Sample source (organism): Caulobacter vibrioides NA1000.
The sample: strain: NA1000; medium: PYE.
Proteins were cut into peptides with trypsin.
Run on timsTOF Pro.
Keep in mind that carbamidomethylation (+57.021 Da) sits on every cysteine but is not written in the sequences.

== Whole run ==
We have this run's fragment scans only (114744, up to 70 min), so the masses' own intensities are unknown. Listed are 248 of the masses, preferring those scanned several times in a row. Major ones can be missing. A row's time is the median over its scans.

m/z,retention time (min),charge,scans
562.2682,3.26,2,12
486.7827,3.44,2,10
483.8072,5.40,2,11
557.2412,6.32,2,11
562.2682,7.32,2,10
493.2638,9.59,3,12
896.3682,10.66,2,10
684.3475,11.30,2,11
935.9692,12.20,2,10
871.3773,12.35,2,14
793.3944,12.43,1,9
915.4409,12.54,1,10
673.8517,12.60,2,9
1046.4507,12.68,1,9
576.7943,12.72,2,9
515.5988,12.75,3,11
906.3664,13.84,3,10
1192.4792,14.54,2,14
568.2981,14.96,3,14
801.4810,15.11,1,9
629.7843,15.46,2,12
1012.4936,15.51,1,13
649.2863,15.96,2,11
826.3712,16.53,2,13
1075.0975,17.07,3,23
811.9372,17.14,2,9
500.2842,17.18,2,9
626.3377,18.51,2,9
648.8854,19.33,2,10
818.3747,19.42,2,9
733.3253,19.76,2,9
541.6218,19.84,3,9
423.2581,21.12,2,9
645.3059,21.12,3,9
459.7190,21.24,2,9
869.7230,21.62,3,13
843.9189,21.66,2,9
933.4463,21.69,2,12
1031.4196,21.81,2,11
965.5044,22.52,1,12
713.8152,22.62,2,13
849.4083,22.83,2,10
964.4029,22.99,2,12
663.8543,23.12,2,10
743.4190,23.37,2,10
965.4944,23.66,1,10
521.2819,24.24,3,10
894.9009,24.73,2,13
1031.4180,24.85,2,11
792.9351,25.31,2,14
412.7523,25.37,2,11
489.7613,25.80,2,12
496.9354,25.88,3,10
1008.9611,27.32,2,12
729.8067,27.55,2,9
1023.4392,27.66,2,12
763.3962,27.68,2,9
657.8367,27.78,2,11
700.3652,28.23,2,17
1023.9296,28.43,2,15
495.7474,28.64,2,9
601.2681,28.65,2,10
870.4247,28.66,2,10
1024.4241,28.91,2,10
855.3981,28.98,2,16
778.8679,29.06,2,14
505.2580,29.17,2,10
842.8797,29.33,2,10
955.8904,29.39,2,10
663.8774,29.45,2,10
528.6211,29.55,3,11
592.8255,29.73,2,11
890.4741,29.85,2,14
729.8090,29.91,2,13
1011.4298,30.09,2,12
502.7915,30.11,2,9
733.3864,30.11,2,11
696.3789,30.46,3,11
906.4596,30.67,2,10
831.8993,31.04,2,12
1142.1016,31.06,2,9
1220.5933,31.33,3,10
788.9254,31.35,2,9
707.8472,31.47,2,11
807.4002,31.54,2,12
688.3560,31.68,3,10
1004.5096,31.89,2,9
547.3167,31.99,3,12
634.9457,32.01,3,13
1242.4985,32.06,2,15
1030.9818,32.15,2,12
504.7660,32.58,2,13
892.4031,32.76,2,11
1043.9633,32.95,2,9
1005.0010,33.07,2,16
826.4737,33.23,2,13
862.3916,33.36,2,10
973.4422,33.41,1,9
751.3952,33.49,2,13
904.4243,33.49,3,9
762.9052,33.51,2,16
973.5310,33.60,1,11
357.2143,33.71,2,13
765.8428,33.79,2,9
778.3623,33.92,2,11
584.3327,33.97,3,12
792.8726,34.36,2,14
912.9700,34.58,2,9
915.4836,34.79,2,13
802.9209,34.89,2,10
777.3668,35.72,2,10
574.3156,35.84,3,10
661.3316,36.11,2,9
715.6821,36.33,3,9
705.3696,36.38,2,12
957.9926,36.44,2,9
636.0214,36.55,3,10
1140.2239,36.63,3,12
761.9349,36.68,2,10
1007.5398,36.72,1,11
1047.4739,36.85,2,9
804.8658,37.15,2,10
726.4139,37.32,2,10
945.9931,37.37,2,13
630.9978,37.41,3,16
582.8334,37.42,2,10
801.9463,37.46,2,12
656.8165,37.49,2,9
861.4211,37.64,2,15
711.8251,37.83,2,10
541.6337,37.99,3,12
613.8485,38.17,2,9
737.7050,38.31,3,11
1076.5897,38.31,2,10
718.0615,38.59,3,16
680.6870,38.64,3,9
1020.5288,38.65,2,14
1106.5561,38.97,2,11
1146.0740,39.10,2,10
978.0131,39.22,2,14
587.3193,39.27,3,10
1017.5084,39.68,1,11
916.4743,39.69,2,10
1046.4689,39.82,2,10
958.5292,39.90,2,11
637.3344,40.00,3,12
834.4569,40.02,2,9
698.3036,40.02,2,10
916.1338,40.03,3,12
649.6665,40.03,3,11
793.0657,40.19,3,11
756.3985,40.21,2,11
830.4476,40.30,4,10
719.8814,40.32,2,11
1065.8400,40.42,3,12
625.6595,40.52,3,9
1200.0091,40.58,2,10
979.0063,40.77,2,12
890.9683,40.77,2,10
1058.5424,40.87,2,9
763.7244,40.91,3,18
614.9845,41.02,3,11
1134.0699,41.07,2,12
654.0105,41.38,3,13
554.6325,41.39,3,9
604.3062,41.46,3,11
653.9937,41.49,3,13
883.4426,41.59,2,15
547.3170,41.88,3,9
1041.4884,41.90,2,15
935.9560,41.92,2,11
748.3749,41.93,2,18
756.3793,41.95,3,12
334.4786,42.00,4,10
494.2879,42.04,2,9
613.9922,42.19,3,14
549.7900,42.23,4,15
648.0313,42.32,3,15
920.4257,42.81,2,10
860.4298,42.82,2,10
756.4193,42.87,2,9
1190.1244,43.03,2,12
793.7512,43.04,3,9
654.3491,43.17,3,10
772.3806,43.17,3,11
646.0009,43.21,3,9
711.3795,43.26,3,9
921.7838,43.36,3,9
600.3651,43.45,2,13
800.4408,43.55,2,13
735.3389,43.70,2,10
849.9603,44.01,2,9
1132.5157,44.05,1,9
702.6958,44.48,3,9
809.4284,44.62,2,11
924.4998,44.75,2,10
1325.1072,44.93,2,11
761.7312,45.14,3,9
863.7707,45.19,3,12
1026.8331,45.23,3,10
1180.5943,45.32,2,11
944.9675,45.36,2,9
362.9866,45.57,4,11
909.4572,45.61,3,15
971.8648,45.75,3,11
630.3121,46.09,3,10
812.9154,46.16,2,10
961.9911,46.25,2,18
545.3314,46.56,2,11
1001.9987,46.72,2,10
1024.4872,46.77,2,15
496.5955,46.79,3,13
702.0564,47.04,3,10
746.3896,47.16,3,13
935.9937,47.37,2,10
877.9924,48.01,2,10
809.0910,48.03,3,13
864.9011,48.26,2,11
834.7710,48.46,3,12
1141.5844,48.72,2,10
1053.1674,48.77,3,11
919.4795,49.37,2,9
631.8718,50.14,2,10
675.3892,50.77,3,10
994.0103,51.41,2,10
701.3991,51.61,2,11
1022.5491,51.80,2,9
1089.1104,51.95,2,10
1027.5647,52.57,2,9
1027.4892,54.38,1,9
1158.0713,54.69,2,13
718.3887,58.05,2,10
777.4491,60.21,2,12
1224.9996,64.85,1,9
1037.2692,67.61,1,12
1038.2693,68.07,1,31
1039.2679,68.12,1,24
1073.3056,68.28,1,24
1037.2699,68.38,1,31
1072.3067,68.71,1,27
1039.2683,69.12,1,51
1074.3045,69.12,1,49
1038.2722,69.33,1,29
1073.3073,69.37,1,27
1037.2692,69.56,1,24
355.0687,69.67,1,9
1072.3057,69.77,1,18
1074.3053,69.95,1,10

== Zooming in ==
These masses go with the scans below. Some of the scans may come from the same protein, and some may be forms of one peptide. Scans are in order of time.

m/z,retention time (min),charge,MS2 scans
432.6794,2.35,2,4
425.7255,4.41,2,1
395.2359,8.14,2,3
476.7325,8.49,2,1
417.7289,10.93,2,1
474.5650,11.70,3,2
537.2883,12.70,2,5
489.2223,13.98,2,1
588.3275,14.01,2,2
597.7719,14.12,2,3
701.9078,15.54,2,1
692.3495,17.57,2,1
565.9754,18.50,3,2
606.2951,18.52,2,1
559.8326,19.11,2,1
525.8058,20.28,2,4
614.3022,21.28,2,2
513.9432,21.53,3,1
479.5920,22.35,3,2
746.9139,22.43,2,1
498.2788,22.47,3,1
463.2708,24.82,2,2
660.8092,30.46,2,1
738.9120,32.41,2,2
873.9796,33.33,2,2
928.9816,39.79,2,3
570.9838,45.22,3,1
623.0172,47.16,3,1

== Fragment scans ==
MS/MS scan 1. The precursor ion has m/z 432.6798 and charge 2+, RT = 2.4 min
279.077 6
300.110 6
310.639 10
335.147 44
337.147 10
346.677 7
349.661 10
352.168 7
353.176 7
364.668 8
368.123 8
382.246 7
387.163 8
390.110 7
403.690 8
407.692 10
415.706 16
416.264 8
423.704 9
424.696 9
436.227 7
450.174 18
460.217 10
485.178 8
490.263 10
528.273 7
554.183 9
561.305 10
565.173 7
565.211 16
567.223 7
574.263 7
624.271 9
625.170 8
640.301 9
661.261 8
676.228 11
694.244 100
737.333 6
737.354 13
ID: AVEDDCR
Probability: 98%
Source protein: Outer membrane lipoprotein Blc (CCNA_03011, A0A0H3CC38)
Annotation: 694.244 is y5 | 335.147 is y2 | 450.174 is y3 | 565.211 is y4 | 676.228 is y5-H2O

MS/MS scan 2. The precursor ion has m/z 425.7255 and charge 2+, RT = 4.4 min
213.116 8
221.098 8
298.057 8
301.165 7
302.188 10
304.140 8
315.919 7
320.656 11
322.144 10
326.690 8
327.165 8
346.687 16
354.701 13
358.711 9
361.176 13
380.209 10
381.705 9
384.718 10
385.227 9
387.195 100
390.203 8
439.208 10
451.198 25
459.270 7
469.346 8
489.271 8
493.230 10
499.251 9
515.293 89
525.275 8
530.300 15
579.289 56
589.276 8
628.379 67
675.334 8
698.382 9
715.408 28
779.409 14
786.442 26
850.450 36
ID: ASLKEM(ox)R
Probability: 98%
Source protein: ATP synthase gamma chain (atpG, B8H5I1)
Annotation: 387.195 is y3-CH4SO | 515.293 is y4-CH4SO | 628.379 is y5-CH4SO | 579.289 is y4 | 715.408 is y6-CH4SO | 451.198 is y3 | 346.687 is y5++ | 779.409 is y6 | 390.203 is y6++ | 675.334 is y5-NH3 | 304.140 is y2-H2O

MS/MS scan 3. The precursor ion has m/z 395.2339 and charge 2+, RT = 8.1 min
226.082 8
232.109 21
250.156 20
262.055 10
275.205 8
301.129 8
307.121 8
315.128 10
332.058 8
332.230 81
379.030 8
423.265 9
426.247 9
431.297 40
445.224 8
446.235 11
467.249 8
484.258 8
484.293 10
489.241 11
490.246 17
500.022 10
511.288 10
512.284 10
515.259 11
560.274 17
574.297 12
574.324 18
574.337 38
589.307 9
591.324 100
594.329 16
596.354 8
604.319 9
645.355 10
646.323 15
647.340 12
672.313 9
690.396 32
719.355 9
ID: VVCVGKK
Probability: 99%
Source protein: ATP synthase gamma chain (atpG, B8H5I1)
Annotation: 591.324 is y5 | 332.230 is y3 | 431.297 is y4 | 690.396 is y6 | 574.297 is y5-NH3 | 515.259 is b5 | 275.205 is y2 | 445.224 is int(CVGK)

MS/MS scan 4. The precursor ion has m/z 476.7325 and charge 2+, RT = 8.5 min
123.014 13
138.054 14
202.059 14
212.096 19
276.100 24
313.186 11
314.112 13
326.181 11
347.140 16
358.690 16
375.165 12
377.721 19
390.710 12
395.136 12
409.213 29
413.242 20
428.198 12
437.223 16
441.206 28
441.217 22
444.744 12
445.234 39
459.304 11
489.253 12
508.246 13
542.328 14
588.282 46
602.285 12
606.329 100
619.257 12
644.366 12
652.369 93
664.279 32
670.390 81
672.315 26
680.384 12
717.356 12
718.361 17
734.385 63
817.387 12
ID: AM(ox)QM(ox)VAAAK
Probability: 98%
Source protein: ATP synthase gamma chain (atpG, B8H5I1)
Annotation: 606.329 is y6 | 670.390 is y7-CH4SO | 734.385 is y7 | 664.279 is b6 | 409.213 is y8-CH4SO++ | 441.217 is y8++ | 347.140 is b3 | 542.328 is y6-CH4SO | 717.356 is y7-NH3 | 313.186 is int(VAAA)

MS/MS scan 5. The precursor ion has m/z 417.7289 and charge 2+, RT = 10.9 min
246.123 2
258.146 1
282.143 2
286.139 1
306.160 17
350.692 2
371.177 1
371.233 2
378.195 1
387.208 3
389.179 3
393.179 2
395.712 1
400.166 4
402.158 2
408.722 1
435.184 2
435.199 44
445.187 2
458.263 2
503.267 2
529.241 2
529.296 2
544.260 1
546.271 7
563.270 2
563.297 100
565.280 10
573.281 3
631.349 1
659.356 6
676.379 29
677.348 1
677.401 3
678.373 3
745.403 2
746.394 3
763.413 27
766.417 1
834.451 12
Compared with scan 2, the neutral mass is about 15.99 Da lighter. Moved by the same mass: scan 2's y3 to 435.199, y4 to 563.297, y6 to 763.413.
ID: ASLKEMR
Probability: 99%
Source protein: ATP synthase gamma chain (atpG, B8H5I1)
Annotation: 563.297 is y4 | 435.199 is y3 | 676.379 is y5 | 763.413 is y6 | 306.160 is y2 | 834.451 is parent | 546.271 is y4-NH3 | 659.356 is y5-NH3 | 746.394 is y6-NH3 | 458.263 is int(SLKE) | 529.296 is b5 | 745.403 is y6-H2O | 258.146 is int(KE) | 408.722 is parent-H2O++

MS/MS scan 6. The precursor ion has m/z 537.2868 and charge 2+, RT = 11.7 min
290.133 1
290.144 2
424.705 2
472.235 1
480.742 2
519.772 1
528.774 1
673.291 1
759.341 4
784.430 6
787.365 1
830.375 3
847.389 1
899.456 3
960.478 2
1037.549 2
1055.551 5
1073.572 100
ID: LLAGTGRDDR
Probability: 90%
Source protein: ATP synthase gamma chain (atpG, B8H5I1)
Annotation: 784.430 is b8 | 759.341 is y7-NH3 | 899.456 is b9 | 830.375 is y8-NH3 | 290.144 is y2 | 960.478 is y9 | 480.742 is y9++ | 528.774 is parent-NH3++ | 847.389 is y8 | 472.235 is y9-NH3++

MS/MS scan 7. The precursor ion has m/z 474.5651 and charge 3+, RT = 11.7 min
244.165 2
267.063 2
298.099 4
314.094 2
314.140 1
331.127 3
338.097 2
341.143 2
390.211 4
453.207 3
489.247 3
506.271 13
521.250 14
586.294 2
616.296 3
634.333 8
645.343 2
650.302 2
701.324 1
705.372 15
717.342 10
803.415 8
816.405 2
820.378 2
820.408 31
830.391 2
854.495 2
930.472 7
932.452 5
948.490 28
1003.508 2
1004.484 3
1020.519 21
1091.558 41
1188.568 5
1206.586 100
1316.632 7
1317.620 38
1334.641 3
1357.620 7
ID: SQDAAESARPYAR
Probability: 90%
Source protein: ATP synthase gamma chain (atpG, B8H5I1)
Annotation: 1206.586 is y11 | 1091.558 is y10 | 1317.620 is y12-NH3 | 1020.519 is y9 | 506.271 is y4 | 803.415 is y7-NH3 | 1316.632 is y12-H2O | 1188.568 is y11-H2O | 932.452 is y8-NH3 | 489.247 is y4-NH3 | 331.127 is b3 | 1334.641 is y12 | 314.094 is b3-NH3 | 645.343 is y5-NH3

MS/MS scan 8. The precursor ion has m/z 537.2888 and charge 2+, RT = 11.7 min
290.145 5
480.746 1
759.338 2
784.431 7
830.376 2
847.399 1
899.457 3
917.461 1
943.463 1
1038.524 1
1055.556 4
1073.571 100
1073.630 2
The same precursor as scan 6 and at about the same time. Recurring here: that scan's b8, b9, y2, y8 and y9++.
ID: LLAGTGRDDR
Probability: 90%
Source protein: ATP synthase gamma chain (atpG, B8H5I1)
Annotation: 1073.571 is parent | 784.431 is b8 | 290.145 is y2 | 899.457 is b9 | 830.376 is y8-NH3 | 759.338 is y7-NH3 | 943.463 is y9-NH3 | 847.399 is y8 | 480.746 is y9++

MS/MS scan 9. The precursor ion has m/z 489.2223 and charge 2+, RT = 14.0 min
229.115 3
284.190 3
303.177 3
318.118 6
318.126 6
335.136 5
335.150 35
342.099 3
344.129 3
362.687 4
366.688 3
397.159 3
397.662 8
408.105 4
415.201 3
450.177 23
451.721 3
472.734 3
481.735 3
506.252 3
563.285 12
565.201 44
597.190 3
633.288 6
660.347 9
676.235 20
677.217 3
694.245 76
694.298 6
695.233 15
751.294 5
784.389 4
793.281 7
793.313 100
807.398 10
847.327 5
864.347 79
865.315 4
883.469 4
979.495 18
Against scan 1, this peptide measures about 113.09 Da heavier. Shared peaks include scan 1's y2, y3, y4 and y5.
ID: IAVEDDCR
Probability: 99%
Source protein: Outer membrane lipoprotein Blc (CCNA_03011, A0A0H3CC38)
Annotation: 793.313 is y6 | 864.347 is y7 | 694.245 is y5 | 565.201 is y4 | 335.150 is y2 | 450.177 is y3 | 676.235 is y5-H2O | 318.126 is y2-NH3 | 847.327 is y7-NH3 | 677.217 is y5-NH3 | 397.159 is y6++ | 229.115 is int(VE)

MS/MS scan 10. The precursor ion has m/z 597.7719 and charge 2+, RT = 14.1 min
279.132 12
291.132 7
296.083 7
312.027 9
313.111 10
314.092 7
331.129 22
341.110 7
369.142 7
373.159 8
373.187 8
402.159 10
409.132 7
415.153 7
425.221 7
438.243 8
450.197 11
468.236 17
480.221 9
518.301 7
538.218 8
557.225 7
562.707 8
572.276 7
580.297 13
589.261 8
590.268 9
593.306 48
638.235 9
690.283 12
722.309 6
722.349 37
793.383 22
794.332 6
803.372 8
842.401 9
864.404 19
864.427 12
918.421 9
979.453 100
Relative to scan 7, this peptide measures about 227.14 Da lighter. The peaks in common include that scan's b3. Shifted by that mass: that scan's y4 to 279.132 (y2 here), y9 to 793.383 (y7 here), y10 to 864.427 (y8 here), y11 to 979.453 (y9 here).
ID: SQDAAESARPY
Probability: 99%
Source protein: ATP synthase gamma chain (atpG, B8H5I1)
Annotation: 979.453 is y9 | 593.306 is y5 | 722.349 is y6 | 793.383 is y7 | 331.129 is b3 | 279.132 is y2 | 864.427 is y8 | 450.197 is b9-NH3++ | 313.111 is b3-H2O | 402.159 is b4 | 589.261 is parent-NH3++ | 314.092 is b3-NH3

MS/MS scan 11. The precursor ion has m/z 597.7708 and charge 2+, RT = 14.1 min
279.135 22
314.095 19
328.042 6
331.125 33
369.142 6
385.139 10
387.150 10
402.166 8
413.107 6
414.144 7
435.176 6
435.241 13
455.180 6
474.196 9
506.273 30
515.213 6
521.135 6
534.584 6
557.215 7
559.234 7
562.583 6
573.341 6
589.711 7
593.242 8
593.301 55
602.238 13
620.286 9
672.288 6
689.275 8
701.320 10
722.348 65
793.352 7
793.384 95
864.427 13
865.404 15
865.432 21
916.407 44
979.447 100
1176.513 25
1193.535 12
Same precursor as scan 10 and at about the same time. The peaks in common include scan 10's b3, b4, y2, y5, y6, y7, y8 and y9.
ID: SQDAAESARPY
Probability: 99%
Source protein: ATP synthase gamma chain (atpG, B8H5I1)
Annotation: 979.447 is y9 | 793.384 is y7 | 722.348 is y6 | 593.301 is y5 | 916.407 is b9 | 331.125 is b3 | 506.273 is y4 | 279.135 is y2 | 314.095 is b3-NH3 | 864.427 is y8 | 602.238 is b6 | 435.241 is y3 | 387.150 is int(DAAE) | 385.139 is b4-NH3 | 689.275 is b7 | 402.166 is b4 | 455.180 is b5-H2O

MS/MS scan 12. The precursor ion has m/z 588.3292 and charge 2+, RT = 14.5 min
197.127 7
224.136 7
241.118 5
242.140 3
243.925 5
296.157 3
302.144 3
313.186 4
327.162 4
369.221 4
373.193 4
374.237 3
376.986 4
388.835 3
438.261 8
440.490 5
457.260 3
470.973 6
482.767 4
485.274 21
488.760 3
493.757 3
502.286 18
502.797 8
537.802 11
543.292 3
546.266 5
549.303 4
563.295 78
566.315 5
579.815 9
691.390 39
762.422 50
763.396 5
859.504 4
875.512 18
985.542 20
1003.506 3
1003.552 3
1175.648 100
ID: TAQLAKPYAGR
Probability: 99%
Source protein: ATP synthase gamma chain (atpG, B8H5I1)
Annotation: 1175.648 is parent | 563.295 is y5 | 762.422 is y7 | 691.390 is y6 | 485.274 is b5 | 502.286 is y9++ | 875.512 is y8 | 537.802 is y10++ | 579.815 is parent-NH3++ | 438.261 is y8++ | 546.266 is y5-NH3 | 313.186 is int(AQL) | 1003.552 is y9

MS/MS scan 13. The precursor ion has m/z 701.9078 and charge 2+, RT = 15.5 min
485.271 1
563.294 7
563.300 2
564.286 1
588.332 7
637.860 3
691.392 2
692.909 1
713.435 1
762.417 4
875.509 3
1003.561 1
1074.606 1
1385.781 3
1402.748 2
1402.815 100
Compared with scan 12, the neutral mass is about 227.16 Da heavier. Recurring here: that scan's y5, y6, y7, y8 and y9.
ID: KVTAQLAKPYAGR
Probability: 99%
Source protein: ATP synthase gamma chain (atpG, B8H5I1)
Annotation: 1402.815 is parent | 588.332 is y11++ | 563.294 is y5 | 762.417 is y7 | 637.860 is y12++ | 875.509 is y8 | 691.392 is y6 | 1003.561 is y9 | 692.909 is parent-H2O++ | 1074.606 is y10

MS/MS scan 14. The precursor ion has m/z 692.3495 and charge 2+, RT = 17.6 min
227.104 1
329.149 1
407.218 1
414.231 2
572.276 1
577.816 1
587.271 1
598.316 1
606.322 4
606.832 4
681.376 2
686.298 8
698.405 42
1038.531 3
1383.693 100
ID: GDGVIEDPGVNRR
Probability: 90%
Source protein: Outer membrane lipoprotein Blc (CCNA_03011, A0A0H3CC38)
Annotation: 1383.693 is parent | 698.405 is y6 | 686.298 is b7 | 606.322 is y11++ | 1038.531 is y9-NH3 | 681.376 is y6-NH3 | 407.218 is y7++ | 329.149 is b4 | 577.816 is y10++

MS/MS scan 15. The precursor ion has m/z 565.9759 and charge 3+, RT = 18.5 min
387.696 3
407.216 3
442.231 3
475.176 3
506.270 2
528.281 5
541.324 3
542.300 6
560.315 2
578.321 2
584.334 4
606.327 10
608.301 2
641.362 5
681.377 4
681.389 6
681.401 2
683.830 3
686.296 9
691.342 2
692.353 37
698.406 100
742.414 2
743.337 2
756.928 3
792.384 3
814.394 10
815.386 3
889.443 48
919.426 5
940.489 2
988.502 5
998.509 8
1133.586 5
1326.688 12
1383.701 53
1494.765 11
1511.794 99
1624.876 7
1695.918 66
Relative to scan 14, the neutral mass is about 312.22 Da heavier. Recurring here: scan 14's y6, y7++ and y11++. Shifted by that mass: scan 14's b4 to 641.362 (b7 here), b7 to 998.509 (b10 here).
ID: AIKGDGVIEDPGVNRR
Probability: 99%
Source protein: Outer membrane lipoprotein Blc (CCNA_03011, A0A0H3CC38)
Annotation: 698.406 is y6 | 1511.794 is y14 | 1695.918 is parent | 1383.701 is y13 | 692.353 is y13++ | 1326.688 is y12 | 1494.765 is y14-NH3 | 606.327 is y11++ | 998.509 is b10 | 1624.876 is y15 | 542.300 is b6 | 528.281 is y9++ | 641.362 is b7 | 681.377 is y6-NH3 | 584.334 is y5-NH3 | 407.216 is y7++ | 683.830 is y13-NH3++

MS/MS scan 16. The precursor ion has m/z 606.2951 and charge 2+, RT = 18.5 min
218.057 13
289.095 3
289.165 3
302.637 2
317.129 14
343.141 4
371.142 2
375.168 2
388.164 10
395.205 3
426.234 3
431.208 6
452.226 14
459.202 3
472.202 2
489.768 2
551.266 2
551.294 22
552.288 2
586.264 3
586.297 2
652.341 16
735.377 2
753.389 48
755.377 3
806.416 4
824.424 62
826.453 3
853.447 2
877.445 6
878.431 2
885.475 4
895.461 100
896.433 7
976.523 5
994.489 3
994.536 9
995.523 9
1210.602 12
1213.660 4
ID: GCVAATTVYNR
Probability: 99%
Source protein: Outer membrane lipoprotein Blc (CCNA_03011, A0A0H3CC38)
Annotation: 895.461 is y8 | 824.424 is y7 | 753.389 is y6 | 551.294 is y4 | 652.341 is y5 | 452.226 is y3 | 317.129 is b3 | 218.057 is b2 | 388.164 is b4 | 994.536 is y9 | 877.445 is y8-H2O | 431.208 is a5 | 976.523 is y9-H2O | 806.416 is y7-H2O | 459.202 is b5 | 289.165 is y2 | 735.377 is y6-H2O | 878.431 is y8-NH3

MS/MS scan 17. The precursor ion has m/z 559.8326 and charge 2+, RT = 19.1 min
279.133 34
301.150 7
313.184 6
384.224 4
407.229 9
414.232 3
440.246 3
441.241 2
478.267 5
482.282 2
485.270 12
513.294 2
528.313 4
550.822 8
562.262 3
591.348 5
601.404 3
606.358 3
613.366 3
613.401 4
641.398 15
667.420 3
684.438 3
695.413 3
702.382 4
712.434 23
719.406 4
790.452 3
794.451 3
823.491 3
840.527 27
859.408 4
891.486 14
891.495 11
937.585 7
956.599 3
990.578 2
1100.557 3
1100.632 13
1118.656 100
Against scan 13, this peptide measures about 284.15 Da lighter. Shifted by that mass: that scan's y7 to 478.267 (y4 here), y8 to 591.348 (y5 here), y9 to 719.406 (y6 here), y10 to 790.452 (y7 here).
ID: KVTAQLAKPY
Probability: 99%
Source protein: ATP synthase gamma chain (atpG, B8H5I1)
Annotation: 1118.656 is parent | 279.133 is y2 | 840.527 is b8 | 712.434 is b7 | 641.398 is b6 | 891.495 is y8 | 407.229 is y3 | 550.822 is parent-H2O++ | 301.150 is int(TAQ) | 937.585 is b9 | 313.184 is int(AQL) | 591.348 is y5 | 478.267 is y4 | 384.224 is int(AQLA) | 719.406 is y6 | 613.401 is a6 | 702.382 is y6-NH3 | 528.313 is b5 | 684.438 is a7 | 414.232 is int(TAQL) | 790.452 is y7 | 695.413 is b7-NH3 | 823.491 is b8-NH3 | 990.578 is y9

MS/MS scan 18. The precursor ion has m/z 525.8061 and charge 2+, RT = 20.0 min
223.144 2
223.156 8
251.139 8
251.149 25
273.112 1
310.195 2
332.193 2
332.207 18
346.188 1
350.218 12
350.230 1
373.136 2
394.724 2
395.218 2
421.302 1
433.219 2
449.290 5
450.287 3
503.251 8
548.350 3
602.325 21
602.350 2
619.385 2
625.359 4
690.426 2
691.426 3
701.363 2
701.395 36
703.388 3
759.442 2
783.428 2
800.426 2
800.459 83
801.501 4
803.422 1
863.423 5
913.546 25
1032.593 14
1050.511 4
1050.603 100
ID: HLVVVAAADR
Probability: 99%
Source protein: ATP synthase gamma chain (atpG, B8H5I1)
Annotation: 1050.603 is parent | 800.459 is y8 | 701.395 is y7 | 251.149 is b2 | 913.546 is y9 | 602.325 is y6 | 332.207 is b3-H2O | 350.218 is b3 | 503.251 is y5 | 223.156 is a2 | 449.290 is b4 | 548.350 is b5 | 619.385 is b6 | 783.428 is y8-NH3 | 690.426 is b7 | 310.195 is b6++

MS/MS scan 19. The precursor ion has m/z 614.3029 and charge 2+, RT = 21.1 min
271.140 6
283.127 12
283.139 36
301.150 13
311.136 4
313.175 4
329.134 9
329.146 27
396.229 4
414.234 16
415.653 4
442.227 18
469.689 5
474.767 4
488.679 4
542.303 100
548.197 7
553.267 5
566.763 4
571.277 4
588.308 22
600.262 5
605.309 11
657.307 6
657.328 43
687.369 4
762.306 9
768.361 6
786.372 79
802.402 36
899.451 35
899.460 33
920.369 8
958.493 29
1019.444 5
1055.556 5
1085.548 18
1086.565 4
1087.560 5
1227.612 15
ID: GDGVIEDPGVNR
Probability: 90%
Source protein: Outer membrane lipoprotein Blc (CCNA_03011, A0A0H3CC38)
Annotation: 542.303 is y5 | 786.372 is y7 | 657.328 is y6 | 899.460 is y8 | 329.146 is b4 | 442.227 is b5 | 414.234 is a5 | 301.150 is a4 | 271.140 is int(GVN) | 768.361 is y7-H2O | 1055.556 is y10 | 553.267 is b6-H2O | 311.136 is b4-H2O | 571.277 is b6

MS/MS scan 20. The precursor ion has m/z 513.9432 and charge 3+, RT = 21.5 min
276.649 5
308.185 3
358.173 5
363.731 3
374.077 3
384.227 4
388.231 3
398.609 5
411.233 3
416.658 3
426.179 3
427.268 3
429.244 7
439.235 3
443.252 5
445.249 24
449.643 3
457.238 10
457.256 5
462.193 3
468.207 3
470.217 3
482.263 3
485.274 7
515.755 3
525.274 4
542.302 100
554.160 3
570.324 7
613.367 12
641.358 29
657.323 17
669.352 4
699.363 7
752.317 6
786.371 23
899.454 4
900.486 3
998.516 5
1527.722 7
Compared with scan 15, the neutral mass is about 156.10 Da lighter. The peaks in common include scan 15's b6, b7 and b10.
ID: AIKGDGVIEDPGVNR
Probability: 99%
Source protein: Outer membrane lipoprotein Blc (CCNA_03011, A0A0H3CC38)
Annotation: 542.302 is b6 | 641.358 is b7 | 445.249 is y4 | 786.371 is y7 | 657.323 is y6 | 613.367 is a7 | 485.274 is b5 | 358.173 is int(KGDG) | 998.516 is b10 | 899.454 is y8 | 525.274 is b6-NH3 | 669.352 is y13-H2O++ | 388.231 is y3

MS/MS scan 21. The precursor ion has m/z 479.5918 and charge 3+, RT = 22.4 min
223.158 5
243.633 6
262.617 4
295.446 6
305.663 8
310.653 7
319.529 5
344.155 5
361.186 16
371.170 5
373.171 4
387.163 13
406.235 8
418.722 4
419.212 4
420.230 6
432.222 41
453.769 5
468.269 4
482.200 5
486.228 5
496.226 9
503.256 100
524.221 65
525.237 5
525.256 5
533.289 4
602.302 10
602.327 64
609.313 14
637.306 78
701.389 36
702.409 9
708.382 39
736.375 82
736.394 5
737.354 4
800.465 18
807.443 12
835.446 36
Relative to scan 18, this peptide measures about 386.16 Da heavier. Recurring here: that scan's y5, y6, y7 and y8. Shifted by that mass: scan 18's b2 to 637.306 (b5 here), b3 to 736.375 (b6 here), b4 to 835.446 (b7 here).
ID: DDRHLVVVAAADR
Probability: 99%
Source protein: ATP synthase gamma chain (atpG, B8H5I1)
Annotation: 503.256 is y5 | 736.375 is b6 | 637.306 is b5 | 524.221 is b4 | 602.327 is y6 | 432.222 is y4 | 708.382 is a6 | 835.446 is b7 | 701.389 is y7 | 800.465 is y8 | 361.186 is y3 | 609.313 is a5 | 387.163 is b3 | 496.226 is a4 | 486.228 is y5-NH3 | 344.155 is y3-NH3 | 262.617 is b4++

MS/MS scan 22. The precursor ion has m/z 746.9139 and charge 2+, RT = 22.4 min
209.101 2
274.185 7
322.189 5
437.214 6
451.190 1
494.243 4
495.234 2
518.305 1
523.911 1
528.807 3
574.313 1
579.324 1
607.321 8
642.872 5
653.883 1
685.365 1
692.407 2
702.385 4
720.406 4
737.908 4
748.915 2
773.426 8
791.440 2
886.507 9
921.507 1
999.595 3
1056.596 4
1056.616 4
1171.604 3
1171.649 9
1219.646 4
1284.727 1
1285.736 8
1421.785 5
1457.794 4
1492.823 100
ID: AHIDGLIAQGKDVR
Probability: 99%
Source protein: ATP synthase gamma chain (atpG, B8H5I1)
Annotation: 1492.823 is parent | 886.507 is y8 | 1171.649 is y11 | 773.426 is y7 | 607.321 is b6 | 274.185 is y2 | 437.214 is b4 | 322.189 is b3 | 1421.785 is y13 | 642.872 is y12++ | 1219.646 is b12 | 1056.616 is y10 | 737.908 is parent-H2O++ | 720.406 is b7 | 702.385 is y6 | 494.243 is b5 | 528.807 is y10++ | 999.595 is y9 | 791.440 is b8 | 209.101 is b2 | 692.407 is a7 | 1284.727 is y12 | 685.365 is y6-NH3 | 579.324 is a6

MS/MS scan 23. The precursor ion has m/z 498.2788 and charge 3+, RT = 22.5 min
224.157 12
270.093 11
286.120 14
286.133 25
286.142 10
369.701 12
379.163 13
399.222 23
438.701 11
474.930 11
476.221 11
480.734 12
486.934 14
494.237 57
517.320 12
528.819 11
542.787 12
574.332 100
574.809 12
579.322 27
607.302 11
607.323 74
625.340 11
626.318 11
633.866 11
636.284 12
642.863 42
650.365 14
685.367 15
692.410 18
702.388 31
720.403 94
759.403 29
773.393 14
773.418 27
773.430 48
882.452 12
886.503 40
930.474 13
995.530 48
The same neutral mass as scan 22, at another charge and at about the same time. Shared peaks include scan 22's b5, b6, b7, y6, y7, y8, y10++ and y12++.
ID: AHIDGLIAQGKDVR
Probability: 99%
Source protein: ATP synthase gamma chain (atpG, B8H5I1)
Annotation: 574.332 is y5 | 720.403 is b7 | 607.323 is b6 | 494.237 is b5 | 773.430 is y7 | 642.863 is y12++ | 886.503 is y8 | 702.388 is y6 | 579.322 is a6 | 399.222 is int(IDGL) | 692.410 is a7 | 685.367 is y6-NH3 | 528.819 is y10++ | 476.221 is b5-H2O | 633.866 is y12-H2O++ | 286.142 is int(IDG)

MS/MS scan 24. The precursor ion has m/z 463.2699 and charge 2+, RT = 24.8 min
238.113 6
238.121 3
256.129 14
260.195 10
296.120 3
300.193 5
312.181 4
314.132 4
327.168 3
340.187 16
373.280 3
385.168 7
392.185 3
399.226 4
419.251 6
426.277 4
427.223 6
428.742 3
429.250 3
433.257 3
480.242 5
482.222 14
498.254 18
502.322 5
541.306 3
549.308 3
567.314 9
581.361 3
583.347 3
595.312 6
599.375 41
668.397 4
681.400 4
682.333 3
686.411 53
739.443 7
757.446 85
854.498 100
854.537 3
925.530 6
ID: APASPELLK
Probability: 99%
Source protein: Outer membrane lipoprotein Blc (CCNA_03011, A0A0H3CC38)
Annotation: 854.498 is y8 | 757.446 is y7 | 686.411 is y6 | 599.375 is y5 | 340.187 is int(PEL) | 256.129 is int(PAS) | 482.222 is int(PASPE) | 260.195 is y2 | 739.443 is y7-H2O | 385.168 is int(ASPE) | 595.312 is int(PASPEL) | 925.530 is parent | 300.193 is y5++ | 502.322 is y4 | 668.397 is y6-H2O | 314.132 is int(SPE) | 581.361 is y5-H2O | 373.280 is y3 | 238.121 is int(PAS-H2O) | 327.168 is b4

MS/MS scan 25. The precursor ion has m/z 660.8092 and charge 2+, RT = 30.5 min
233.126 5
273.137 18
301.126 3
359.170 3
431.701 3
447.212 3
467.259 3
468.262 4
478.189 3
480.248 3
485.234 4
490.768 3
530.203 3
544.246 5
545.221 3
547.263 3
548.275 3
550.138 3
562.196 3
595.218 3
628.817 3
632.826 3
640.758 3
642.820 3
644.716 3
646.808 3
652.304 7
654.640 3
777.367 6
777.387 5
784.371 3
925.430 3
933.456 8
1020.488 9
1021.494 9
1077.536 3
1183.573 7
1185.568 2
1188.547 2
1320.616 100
ID: HYSGVWMEVGR
Probability: 90%
Source protein: Outer membrane lipoprotein Blc (CCNA_03011, A0A0H3CC38)
Annotation: 1320.616 is parent | 273.137 is a2 | 1021.494 is y9 isotope | 1020.488 is y9 | 933.456 is y8 | 777.367 is y6 | 544.246 is b5 | 301.126 is b2

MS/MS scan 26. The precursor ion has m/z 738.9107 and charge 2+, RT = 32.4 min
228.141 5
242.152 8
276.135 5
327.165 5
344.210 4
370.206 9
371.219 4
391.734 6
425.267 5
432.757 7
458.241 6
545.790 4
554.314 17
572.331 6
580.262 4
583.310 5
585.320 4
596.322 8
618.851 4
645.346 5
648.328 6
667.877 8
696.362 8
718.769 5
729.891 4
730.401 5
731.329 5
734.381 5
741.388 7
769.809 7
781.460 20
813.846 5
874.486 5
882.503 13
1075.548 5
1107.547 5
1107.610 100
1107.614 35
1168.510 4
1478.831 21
ID: AAVQPQTPLIDPAR
Probability: 90%
Source protein: Outer membrane lipoprotein Blc (CCNA_03011, A0A0H3CC38)
Annotation: 1107.614 is y10 | 781.460 is y7 | 554.314 is y10++ | 882.503 is y8 | 370.206 is b4 | 696.362 is b7 | 242.152 is b3 | 667.877 is y12++ | 432.757 is y8-H2O++ | 458.241 is y4 | 327.165 is int(PQT) | 730.401 is parent-NH3++ | 545.790 is y10-NH3++

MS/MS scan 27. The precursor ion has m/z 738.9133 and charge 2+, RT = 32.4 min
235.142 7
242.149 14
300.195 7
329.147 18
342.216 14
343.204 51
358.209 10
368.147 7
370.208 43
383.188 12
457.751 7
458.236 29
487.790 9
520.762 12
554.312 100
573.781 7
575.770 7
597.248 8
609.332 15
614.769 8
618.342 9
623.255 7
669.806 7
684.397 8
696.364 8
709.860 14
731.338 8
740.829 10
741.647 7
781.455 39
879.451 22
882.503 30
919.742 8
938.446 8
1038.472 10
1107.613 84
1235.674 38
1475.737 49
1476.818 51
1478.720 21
The same precursor as scan 26 and at about the same time. Recurring here: that scan's b3, b4, b7, y4, y7, y8, y10 and y10++.
ID: AAVQPQTPLIDPAR
Probability: 99%
Source protein: Outer membrane lipoprotein Blc (CCNA_03011, A0A0H3CC38)
Annotation: 554.312 is y10++ | 1107.613 is y10 | 1476.818 is parent | 343.204 is y3 | 370.208 is b4 | 781.455 is y7 | 1235.674 is y11 | 882.503 is y8 | 458.236 is y4 | 609.332 is y11-H2O++ | 242.149 is b3 | 342.216 is a4 | 618.342 is y11++ | 696.364 is b7 | 684.397 is y6

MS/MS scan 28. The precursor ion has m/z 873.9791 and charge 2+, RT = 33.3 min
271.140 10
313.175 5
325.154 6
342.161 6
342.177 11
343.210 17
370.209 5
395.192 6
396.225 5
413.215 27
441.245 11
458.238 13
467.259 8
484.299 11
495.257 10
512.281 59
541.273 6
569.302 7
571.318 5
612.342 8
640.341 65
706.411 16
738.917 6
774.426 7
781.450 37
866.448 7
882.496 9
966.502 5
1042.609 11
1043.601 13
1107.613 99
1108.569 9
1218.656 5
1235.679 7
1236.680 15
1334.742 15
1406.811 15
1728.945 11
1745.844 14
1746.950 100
Against scan 27, the neutral mass is about 270.13 Da heavier. Shared peaks include that scan's y3, y4, y7, y8, y10 and y11. Moved by the same mass: scan 27's b3 to 512.281 (b6 here), b4 to 640.341 (b7 here), b7 to 966.502 (b10 here).
ID: AQAAAVQPQTPLIDPAR
Probability: 99%
Source protein: Outer membrane lipoprotein Blc (CCNA_03011, A0A0H3CC38)
Annotation: 1746.950 is parent | 1107.613 is y10 | 640.341 is b7 | 512.281 is b6 | 781.450 is y7 | 413.215 is b5 | 343.210 is y3 | 1334.742 is y12 | 458.238 is y4 | 342.177 is b4 | 495.257 is b6-NH3 | 271.140 is b3 | 882.496 is y8 | 612.342 is a7 | 1235.679 is y11 | 774.426 is y15++ | 738.917 is y14++ | 325.154 is b4-NH3 | 966.502 is b10 | 396.225 is int(AVQP) | 1218.656 is y11-NH3 | 571.318 is y5 | 370.209 is int(AAVQ)

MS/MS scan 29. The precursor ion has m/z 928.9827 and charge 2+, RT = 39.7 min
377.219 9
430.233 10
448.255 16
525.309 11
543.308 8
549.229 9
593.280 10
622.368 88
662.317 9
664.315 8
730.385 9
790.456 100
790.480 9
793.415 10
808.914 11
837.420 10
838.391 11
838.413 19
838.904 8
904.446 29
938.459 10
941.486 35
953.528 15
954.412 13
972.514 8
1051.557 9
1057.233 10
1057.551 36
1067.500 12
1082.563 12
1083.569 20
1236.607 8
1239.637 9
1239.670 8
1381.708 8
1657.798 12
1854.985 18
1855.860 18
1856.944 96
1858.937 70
ID: ALGYAGEIEYPAPPPVGR
Probability: 90%
Source protein: Outer membrane lipoprotein Blc (CCNA_03011, A0A0H3CC38)
Annotation: 790.456 is y8 | 1856.944 is parent | 622.368 is y6 | 904.446 is b9 | 448.255 is int(PPPVG) | 953.528 is y9 | 1067.500 is b10 | 1082.563 is y10 | 525.309 is y5 | 662.317 is b7 | 1381.708 is y13

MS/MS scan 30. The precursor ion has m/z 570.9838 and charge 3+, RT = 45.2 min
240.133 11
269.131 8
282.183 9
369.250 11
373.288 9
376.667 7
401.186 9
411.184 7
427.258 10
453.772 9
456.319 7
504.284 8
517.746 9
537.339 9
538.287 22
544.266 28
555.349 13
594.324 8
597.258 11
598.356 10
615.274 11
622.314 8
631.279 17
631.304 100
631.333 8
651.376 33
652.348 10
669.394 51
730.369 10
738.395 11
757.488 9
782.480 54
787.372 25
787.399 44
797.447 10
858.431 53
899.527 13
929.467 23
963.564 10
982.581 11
ID: LASVIANLAAGVSGDGAPK
Probability: 90%
Source protein: ATP synthase gamma chain (atpG, B8H5I1)
Annotation: 631.304 is y7 | 782.480 is b8 | 858.431 is y10 | 669.394 is b7 | 787.399 is y9 | 651.376 is b7-H2O | 544.266 is y6 | 929.467 is y11 | 555.349 is b6 | 730.369 is y8 | 963.564 is b11-H2O | 537.339 is b6-H2O

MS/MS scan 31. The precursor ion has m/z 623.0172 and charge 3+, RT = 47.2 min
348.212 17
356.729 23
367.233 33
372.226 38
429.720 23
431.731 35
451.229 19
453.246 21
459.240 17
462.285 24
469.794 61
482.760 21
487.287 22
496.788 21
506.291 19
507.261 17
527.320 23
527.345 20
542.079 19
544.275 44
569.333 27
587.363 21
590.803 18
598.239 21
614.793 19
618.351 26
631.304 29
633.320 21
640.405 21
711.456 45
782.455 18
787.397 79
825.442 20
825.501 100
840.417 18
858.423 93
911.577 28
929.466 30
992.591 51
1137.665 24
Compared with scan 30, the neutral mass is about 156.10 Da heavier. Shared peaks include scan 30's y6, y7, y9, y10 and y11. Moved by the same mass: scan 30's b6 to 711.456 (b7 here), b7 to 825.501 (b8 here).
ID: RLASVIANLAAGVSGDGAPK
Probability: 99%
Source protein: ATP synthase gamma chain (atpG, B8H5I1)
Annotation: 825.501 is b8 | 858.423 is y10 | 787.397 is y9 | 469.794 is b9++ | 992.591 is b10-NH3 | 711.456 is b7 | 544.275 is y6 | 372.226 is y4 | 929.466 is y11 | 631.304 is y7 | 569.333 is b12++ | 1137.665 is b12 | 429.720 is y10++ | 527.320 is b5 | 640.405 is b6 | 840.417 is y10-H2O

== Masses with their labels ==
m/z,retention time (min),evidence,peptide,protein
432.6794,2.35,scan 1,AVEDDCR,Outer membrane lipoprotein Blc (A0A0H3CC38)
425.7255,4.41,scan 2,ASLKEM(ox)R,atpG
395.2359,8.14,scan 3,VVCVGKK,atpG
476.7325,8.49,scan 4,AM(ox)QM(ox)VAAAK,atpG
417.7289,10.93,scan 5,ASLKEMR,atpG
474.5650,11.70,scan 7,SQDAAESARPYAR,atpG
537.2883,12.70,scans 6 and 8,LLAGTGRDDR,atpG
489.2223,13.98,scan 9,IAVEDDCR,Outer membrane lipoprotein Blc (A0A0H3CC38)
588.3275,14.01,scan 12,TAQLAKPYAGR,atpG
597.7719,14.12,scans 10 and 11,SQDAAESARPY,atpG
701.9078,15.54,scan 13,KVTAQLAKPYAGR,atpG
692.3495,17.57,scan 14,GDGVIEDPGVNRR,Outer membrane lipoprotein Blc (A0A0H3CC38)
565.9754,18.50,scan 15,AIKGDGVIEDPGVNRR,Outer membrane lipoprotein Blc (A0A0H3CC38)
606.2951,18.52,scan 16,GCVAATTVYNR,Outer membrane lipoprotein Blc (A0A0H3CC38)
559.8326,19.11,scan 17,KVTAQLAKPY,atpG
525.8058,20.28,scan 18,HLVVVAAADR,atpG
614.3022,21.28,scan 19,GDGVIEDPGVNR,Outer membrane lipoprotein Blc (A0A0H3CC38)
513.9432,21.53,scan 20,AIKGDGVIEDPGVNR,Outer membrane lipoprotein Blc (A0A0H3CC38)
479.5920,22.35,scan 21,DDRHLVVVAAADR,atpG
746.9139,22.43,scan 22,AHIDGLIAQGKDVR,atpG
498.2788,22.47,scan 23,AHIDGLIAQGKDVR,atpG
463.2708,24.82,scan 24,APASPELLK,Outer membrane lipoprotein Blc (A0A0H3CC38)
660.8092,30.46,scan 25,HYSGVWMEVGR,Outer membrane lipoprotein Blc (A0A0H3CC38)
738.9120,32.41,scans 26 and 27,AAVQPQTPLIDPAR,Outer membrane lipoprotein Blc (A0A0H3CC38)
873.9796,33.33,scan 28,AQAAAVQPQTPLIDPAR,Outer membrane lipoprotein Blc (A0A0H3CC38)
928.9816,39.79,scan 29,ALGYAGEIEYPAPPPVGR,Outer membrane lipoprotein Blc (A0A0H3CC38)
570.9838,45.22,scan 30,LASVIANLAAGVSGDGAPK,atpG
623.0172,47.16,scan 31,RLASVIANLAAGVSGDGAPK,atpG

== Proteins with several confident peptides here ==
- Scans 1, 9, 14, 15, 16, 19, 20, 24, 25, 26, 27, 28 and 29: 12 peptides of Outer membrane lipoprotein Blc (CCNA_03011, A0A0H3CC38). These scans cover residues 12-39, 47-57, 63-70, 80-95, 136-144 and 152-169 of its 169 residues.
- Scans 2, 3, 4, 5, 6, 7, 8, 10, 11, 12, 13, 17, 18, 21, 22, 23, 30 and 31: 14 peptides of ATP synthase gamma chain (atpG, B8H5I1). These scans cover residues 2-8, 23-31, 35-87 and 103-135 of its 291 residues.